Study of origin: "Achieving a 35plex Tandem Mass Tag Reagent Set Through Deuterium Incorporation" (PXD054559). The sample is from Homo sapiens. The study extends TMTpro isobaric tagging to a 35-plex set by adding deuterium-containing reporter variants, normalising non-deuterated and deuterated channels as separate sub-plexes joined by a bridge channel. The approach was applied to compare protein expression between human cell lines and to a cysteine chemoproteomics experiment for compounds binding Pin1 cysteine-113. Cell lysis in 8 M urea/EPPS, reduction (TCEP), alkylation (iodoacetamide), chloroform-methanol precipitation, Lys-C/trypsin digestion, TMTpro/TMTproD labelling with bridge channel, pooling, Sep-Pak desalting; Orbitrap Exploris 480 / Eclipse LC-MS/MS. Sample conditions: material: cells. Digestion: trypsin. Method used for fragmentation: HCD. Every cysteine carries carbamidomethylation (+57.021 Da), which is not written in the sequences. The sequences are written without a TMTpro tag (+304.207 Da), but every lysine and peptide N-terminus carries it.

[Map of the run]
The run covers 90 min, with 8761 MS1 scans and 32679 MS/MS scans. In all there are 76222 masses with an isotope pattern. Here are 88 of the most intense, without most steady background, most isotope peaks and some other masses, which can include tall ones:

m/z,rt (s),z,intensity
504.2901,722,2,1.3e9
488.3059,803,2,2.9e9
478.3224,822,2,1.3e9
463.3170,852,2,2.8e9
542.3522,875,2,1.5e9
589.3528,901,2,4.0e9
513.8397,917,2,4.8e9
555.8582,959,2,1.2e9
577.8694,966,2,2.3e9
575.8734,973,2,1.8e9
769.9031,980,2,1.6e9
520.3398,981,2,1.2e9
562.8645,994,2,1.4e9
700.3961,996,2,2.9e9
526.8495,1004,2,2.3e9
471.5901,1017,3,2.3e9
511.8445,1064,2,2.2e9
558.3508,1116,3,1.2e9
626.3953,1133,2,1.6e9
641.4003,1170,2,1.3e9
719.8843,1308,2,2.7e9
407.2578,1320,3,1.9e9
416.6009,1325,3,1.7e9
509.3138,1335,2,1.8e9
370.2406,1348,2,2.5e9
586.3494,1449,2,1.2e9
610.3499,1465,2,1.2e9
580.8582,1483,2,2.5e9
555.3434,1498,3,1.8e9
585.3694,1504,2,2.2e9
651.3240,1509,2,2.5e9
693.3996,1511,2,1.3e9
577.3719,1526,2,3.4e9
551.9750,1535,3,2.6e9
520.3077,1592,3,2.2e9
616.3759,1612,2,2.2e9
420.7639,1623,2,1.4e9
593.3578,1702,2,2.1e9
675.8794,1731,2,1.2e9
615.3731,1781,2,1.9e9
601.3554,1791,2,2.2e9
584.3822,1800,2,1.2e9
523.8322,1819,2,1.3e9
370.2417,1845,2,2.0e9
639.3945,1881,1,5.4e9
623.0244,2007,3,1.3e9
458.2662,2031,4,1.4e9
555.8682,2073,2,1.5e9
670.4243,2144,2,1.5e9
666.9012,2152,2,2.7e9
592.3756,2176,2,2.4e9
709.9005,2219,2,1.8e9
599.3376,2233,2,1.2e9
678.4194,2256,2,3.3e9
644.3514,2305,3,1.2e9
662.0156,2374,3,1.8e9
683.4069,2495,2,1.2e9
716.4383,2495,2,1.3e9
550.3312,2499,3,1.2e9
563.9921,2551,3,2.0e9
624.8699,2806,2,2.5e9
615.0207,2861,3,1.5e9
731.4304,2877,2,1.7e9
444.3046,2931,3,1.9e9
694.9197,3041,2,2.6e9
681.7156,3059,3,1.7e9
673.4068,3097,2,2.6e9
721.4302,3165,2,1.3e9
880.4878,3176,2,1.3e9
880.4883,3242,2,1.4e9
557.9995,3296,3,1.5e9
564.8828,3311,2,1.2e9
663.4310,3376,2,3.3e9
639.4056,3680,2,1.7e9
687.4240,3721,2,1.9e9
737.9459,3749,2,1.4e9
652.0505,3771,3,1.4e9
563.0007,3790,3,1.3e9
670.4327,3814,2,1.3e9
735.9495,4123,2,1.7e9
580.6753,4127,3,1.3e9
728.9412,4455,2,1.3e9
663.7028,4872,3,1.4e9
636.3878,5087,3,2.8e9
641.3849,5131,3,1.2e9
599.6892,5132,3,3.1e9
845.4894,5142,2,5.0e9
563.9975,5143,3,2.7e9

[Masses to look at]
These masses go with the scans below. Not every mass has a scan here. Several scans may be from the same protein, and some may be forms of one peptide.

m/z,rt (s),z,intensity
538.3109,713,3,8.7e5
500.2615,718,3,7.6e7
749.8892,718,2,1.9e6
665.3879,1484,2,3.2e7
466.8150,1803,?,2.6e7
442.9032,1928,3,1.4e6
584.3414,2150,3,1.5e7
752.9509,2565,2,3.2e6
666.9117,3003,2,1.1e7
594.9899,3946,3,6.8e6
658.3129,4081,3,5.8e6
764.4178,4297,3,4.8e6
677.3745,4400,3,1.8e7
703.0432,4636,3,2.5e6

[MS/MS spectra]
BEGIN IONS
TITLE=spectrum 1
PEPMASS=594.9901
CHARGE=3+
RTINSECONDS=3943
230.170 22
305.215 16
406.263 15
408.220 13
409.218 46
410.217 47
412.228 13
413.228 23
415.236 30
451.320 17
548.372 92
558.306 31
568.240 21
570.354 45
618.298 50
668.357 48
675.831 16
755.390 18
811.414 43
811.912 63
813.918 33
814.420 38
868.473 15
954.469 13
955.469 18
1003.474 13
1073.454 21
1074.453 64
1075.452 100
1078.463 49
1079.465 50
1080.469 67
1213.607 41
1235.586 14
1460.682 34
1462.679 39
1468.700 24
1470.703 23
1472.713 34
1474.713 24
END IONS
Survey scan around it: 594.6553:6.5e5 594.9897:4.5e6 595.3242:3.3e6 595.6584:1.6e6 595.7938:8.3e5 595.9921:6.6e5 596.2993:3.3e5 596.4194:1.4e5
Top candidate: TFDSIVMDPK plus a sodium ion in place of a proton (+21.982 Da), site not determined
Posterior probability: 90%
Peak labels: 305.215 [intact tag], 406.263 [b1], 451.320 [y1], 548.372 [y2], 558.306 [y7^2], 668.357 [b3], 755.390 [b4], 868.473 [b5], 1213.607 [y8-NH3], 1235.586 [b8]

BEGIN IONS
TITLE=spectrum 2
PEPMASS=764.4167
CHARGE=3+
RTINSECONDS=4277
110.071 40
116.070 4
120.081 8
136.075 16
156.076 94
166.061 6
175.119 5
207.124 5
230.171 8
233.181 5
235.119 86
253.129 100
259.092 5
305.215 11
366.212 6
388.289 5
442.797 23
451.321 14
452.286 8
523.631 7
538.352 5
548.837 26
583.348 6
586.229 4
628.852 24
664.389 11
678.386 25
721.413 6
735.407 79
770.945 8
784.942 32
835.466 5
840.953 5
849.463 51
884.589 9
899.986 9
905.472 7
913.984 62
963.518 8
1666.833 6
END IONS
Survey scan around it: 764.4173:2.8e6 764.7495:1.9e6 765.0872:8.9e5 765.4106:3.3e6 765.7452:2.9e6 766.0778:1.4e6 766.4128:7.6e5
Top candidate: FKPDCVNVEEVLPH
Posterior probability: 99%
Peak labels: 110.071 [Imm-H], 120.081 [Imm-F], 156.076 [y1], 235.119 [y2-H2O], 253.129 [y2], 259.092 [EE internal], 305.215 [intact tag], 366.212 [y3], 442.797 [b2^2], 452.286 [b1], 548.837 [b4^2], 586.229 [PDCVN internal], 628.852 [b5^2], 678.386 [b6^2], 735.407 [b7^2], 784.942 [b8^2], 840.953 [b9-NH3^2], 849.463 [b9^2], 884.589 [b2], 905.472 [b10-NH3^2], 913.984 [b10^2], 963.518 [b11^2]

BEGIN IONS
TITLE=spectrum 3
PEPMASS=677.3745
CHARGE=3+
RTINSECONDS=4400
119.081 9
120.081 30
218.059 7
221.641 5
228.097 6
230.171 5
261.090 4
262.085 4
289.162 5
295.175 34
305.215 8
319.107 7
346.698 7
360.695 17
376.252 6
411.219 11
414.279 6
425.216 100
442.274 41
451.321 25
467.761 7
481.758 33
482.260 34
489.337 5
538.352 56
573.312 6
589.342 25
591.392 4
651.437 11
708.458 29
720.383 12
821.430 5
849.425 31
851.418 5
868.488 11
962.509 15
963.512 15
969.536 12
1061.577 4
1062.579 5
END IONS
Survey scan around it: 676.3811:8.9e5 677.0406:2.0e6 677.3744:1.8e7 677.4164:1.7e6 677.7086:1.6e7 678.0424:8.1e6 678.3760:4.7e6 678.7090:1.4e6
Top candidate: HFMELVTCGLSK
Posterior probability: 99%
Peak labels: 120.081 [Imm-F], 218.059 [CG internal], 221.641 [b1^2], 261.090 [ME internal], 262.085 [TC internal], 295.175 [b2^2], 305.215 [intact tag], 319.107 [TCG internal], 360.695 [b3^2], 414.279 [a1], 425.216 [b4^2], 442.274 [b1], 451.321 [y1], 481.758 [b5^2], 482.260 [b5^2 M+1], 538.352 [y2], 589.342 [b2], 651.437 [y3], 708.458 [y4], 720.383 [b3], 821.430 [a4], 849.425 [b4], 868.488 [y5], 962.509 [b5], 963.512 [b5 M+1], 969.536 [y6], 1061.577 [b6], 1062.579 [b6 M+1]

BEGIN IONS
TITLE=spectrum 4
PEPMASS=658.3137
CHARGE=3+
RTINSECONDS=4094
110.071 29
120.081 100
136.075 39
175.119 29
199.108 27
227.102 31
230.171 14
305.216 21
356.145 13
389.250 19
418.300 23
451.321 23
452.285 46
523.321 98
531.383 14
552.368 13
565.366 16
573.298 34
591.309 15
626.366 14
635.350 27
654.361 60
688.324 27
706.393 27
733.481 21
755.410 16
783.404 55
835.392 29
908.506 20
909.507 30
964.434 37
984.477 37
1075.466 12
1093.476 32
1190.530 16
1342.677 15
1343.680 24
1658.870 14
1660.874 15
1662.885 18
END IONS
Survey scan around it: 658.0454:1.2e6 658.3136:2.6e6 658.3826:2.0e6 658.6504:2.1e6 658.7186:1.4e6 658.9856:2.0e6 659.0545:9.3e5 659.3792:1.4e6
Top candidate: FAMEPEEFD(-h2o)SDTLR
Posterior probability: 45%
Alternative assignments: FAMEPEEFDS(-h2o)DTLR, 25%; FAMEPEEFDSD(-h2o)TLR, 20%
Localization is not certain.
Peak labels (top candidate): 120.081 [Imm-F], 175.119 [y1], 199.108 [EP-CO internal], 227.102 [EP internal], 305.216 [intact tag], 356.145 [EPE internal], 389.250 [y3], 452.285 [b1], 523.321 [b2], 573.298 [y5-H2O], 591.309 [y5], 626.366 [a3], 654.361 [b3], 688.324 [y6], 755.410 [a4], 783.404 [b4], 835.392 [y7], 964.434 [y8], 1075.466 [y9-H2O], 1093.476 [y9], 1190.530 [y10]

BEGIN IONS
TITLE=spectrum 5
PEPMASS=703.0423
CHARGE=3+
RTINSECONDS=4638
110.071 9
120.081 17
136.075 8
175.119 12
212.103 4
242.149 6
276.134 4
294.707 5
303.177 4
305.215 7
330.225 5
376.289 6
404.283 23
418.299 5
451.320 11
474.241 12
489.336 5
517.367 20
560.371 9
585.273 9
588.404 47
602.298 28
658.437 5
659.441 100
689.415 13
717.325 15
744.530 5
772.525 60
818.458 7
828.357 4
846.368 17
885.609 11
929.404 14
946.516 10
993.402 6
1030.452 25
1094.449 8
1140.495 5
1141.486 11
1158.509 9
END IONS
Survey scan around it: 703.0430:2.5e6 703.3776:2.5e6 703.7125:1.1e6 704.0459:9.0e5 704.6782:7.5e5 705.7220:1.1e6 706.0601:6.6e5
Top candidate: VIAALLQTM(ox)EDQGNQR
Posterior probability: 99%
Peak labels: 175.119 [y1], 242.149 [LQ internal], 303.177 [y2], 305.215 [intact tag], 376.289 [a1], 404.283 [b1], 474.241 [y4], 517.367 [b2], 585.273 [y5-NH3], 588.404 [b3], 602.298 [y5], 659.441 [b4], 717.325 [y6], 744.530 [a5], 772.525 [b5], 828.357 [y7-H2O], 846.368 [y7], 885.609 [b6], 929.404 [y8-CH4SO], 993.402 [y8], 1030.452 [y9-CH4SO], 1094.449 [y9], 1158.509 [y10-CH4SO]

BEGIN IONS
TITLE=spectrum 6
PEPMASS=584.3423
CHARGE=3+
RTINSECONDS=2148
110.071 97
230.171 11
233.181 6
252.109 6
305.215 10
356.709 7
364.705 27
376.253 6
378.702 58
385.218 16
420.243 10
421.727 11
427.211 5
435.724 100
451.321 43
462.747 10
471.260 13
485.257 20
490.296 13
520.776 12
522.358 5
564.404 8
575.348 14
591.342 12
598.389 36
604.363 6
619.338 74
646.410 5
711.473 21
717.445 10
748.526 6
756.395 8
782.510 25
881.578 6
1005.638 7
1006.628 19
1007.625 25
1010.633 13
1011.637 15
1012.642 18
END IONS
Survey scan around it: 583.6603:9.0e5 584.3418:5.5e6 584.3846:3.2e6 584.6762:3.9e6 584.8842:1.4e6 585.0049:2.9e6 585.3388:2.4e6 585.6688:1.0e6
Top candidate: ANEHNVALFK
Posterior probability: 99%
Peak labels: 110.071 [Imm-H], 252.109 [HN internal], 305.215 [intact tag], 376.253 [b1], 378.702 [b4^2], 427.211 [b5-NH3^2], 435.724 [b5^2], 451.321 [y1], 485.257 [b6^2], 490.296 [b2], 520.776 [b7^2], 591.342 [a3], 598.389 [y2], 619.338 [b3], 711.473 [y3], 756.395 [b4], 782.510 [y4], 881.578 [y5]

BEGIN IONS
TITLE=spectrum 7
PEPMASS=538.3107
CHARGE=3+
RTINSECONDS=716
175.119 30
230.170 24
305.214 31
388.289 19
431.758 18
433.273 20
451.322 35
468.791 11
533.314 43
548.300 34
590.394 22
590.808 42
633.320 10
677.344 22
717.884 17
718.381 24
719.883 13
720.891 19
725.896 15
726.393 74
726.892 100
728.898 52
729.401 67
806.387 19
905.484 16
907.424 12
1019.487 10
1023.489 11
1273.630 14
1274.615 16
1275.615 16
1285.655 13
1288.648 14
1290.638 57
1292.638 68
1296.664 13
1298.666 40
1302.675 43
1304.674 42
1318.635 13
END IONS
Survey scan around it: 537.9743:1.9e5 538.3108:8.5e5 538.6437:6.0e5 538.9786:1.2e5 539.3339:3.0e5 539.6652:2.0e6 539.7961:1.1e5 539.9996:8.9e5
Top candidate: QDEETVRK
Posterior probability: 99%
Peak labels: 305.214 [intact tag], 433.273 [b1], 451.322 [y1], 468.791 [y5^2], 533.314 [y6^2], 548.300 [b2], 590.394 [y2-NH3], 677.344 [b3], 806.387 [b4], 907.424 [b5]

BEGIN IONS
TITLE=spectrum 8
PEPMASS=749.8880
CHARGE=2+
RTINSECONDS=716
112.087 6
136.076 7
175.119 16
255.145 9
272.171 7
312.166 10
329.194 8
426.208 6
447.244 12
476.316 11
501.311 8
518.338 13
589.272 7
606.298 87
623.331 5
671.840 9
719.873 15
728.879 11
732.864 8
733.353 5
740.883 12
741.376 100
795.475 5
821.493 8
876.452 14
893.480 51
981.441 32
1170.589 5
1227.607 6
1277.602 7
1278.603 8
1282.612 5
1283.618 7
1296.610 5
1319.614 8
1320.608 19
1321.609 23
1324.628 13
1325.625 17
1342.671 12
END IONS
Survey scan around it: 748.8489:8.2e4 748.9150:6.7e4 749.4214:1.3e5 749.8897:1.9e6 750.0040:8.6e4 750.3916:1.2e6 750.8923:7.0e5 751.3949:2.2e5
Top candidate: GRPYDYNGPR
Posterior probability: 99%
Peak labels: 112.087 [Imm-R-NH3], 136.076 [Imm-Y], 175.119 [y1], 255.145 [y2-NH3], 272.171 [y2], 312.166 [y3-NH3], 329.194 [y3], 426.208 [y4-NH3], 447.244 [b5^2], 501.311 [b2-NH3], 518.338 [b2], 589.272 [y5-NH3], 606.298 [y5], 740.883 [precursor-H2O^2], 741.376 [precursor-NH3^2], 876.452 [b5-NH3], 893.480 [b5], 981.441 [y8], 1170.589 [b7], 1227.607 [b8]

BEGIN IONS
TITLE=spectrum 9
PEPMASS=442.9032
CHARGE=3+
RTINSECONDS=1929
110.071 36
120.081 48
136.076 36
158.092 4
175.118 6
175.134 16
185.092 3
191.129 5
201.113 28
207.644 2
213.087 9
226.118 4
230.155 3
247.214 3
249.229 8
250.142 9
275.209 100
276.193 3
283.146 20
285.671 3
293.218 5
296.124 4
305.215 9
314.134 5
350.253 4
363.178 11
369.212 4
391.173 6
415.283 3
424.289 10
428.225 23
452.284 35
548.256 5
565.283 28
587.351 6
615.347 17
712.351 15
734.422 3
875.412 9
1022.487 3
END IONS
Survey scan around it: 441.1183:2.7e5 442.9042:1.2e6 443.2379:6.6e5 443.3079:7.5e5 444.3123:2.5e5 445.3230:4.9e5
Top candidate: FYFHD(-h2o)GVR
Posterior probability: 85%
Alternative assignments: something unlisted, 15%
Peak labels: 110.071 [Imm-H], 120.081 [Imm-F], 136.076 [Imm-Y], 158.092 [y1-NH3], 175.118 [y1], 283.146 [y5^2], 305.215 [intact tag], 391.173 [HD(-h2o)GV internal], 424.289 [a1], 428.225 [y4], 452.284 [b1], 548.256 [y5-NH3], 565.283 [y5], 587.351 [a2], 615.347 [b2], 712.351 [y6], 734.422 [a3], 875.412 [y7]

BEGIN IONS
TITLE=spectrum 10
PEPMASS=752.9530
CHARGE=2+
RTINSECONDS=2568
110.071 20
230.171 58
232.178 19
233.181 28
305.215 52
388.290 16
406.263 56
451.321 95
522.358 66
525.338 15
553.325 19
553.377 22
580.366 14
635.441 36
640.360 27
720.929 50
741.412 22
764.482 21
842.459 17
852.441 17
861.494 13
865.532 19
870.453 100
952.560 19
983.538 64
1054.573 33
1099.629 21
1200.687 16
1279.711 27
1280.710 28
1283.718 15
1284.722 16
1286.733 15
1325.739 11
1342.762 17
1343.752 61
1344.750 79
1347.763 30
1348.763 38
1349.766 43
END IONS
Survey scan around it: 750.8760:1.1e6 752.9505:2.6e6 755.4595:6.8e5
Top candidate: TFSTEIAK
Posterior probability: 90%
Peak labels: 305.215 [intact tag], 406.263 [b1], 451.321 [y1], 522.358 [y2], 525.338 [a2], 553.325 [b2], 635.441 [y3], 640.360 [b3], 741.412 [b4], 764.482 [y4], 842.459 [a5], 852.441 [b5-H2O], 865.532 [y5], 870.453 [b5], 952.560 [y6], 983.538 [b6], 1054.573 [b7], 1099.629 [y7]

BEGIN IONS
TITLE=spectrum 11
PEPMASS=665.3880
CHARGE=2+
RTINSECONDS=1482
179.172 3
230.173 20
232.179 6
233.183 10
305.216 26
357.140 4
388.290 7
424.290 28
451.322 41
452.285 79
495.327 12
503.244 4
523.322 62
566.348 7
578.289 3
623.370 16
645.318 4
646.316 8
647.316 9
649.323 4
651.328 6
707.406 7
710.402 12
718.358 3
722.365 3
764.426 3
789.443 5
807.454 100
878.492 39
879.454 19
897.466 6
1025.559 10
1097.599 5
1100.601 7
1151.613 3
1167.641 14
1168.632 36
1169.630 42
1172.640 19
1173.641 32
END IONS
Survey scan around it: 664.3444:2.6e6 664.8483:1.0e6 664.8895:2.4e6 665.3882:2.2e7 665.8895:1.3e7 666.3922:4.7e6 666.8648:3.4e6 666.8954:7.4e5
Top candidate: FAPSGDK
Posterior probability: 99%
Peak labels: 305.216 [intact tag], 357.140 [PSGD internal], 424.290 [a1], 451.322 [y1], 452.285 [b1], 495.327 [a2], 523.322 [b2], 566.348 [y2], 623.370 [y3], 707.406 [b4], 710.402 [y4], 764.426 [b5], 789.443 [y5-H2O], 807.454 [y5], 878.492 [y6], 879.454 [b6]

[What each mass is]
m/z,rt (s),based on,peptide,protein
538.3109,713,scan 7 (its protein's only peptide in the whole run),QDEETVRK,SWAP70 (rests on one peptide)
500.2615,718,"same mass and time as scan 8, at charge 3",GRPYDYNGPR,PDIA4
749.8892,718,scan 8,GRPYDYNGPR,PDIA4
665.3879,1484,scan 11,FAPSGDK,PDIA4
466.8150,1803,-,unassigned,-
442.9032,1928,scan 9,FYFHD(-h2o)GVR,IPO5
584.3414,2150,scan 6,ANEHNVALFK,IPO5
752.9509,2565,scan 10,TFSTEIAK,PDIA4
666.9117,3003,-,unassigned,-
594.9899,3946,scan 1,"TFDSIVMDPK plus a sodium ion in place of a proton (+21.982 Da), site not determined",PDIA4
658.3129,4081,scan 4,FAMEPEEFD(-h2o)SDTLR (site uncertain),PDIA4
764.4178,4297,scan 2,FKPDCVNVEEVLPH,IPO5
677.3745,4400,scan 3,HFMELVTCGLSK,MRPS31
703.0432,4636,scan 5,VIAALLQTM(ox)EDQGNQR,IPO5

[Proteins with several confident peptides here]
- Scans 1, 4, 8, 10 and 11: 5 peptides of Protein disulfide-isomerase A4 (PDIA4, P13667). These scans cover residues 261-270, 339-346, 486-499, 534-543 and 605-611 of its 645 residues.
- Scans 2, 5, 6 and 9: 4 peptides of Importin-5 (IPO5, O00410). These scans cover residues 203-212, 442-457, 713-720 and 982-995 of its 1097 residues.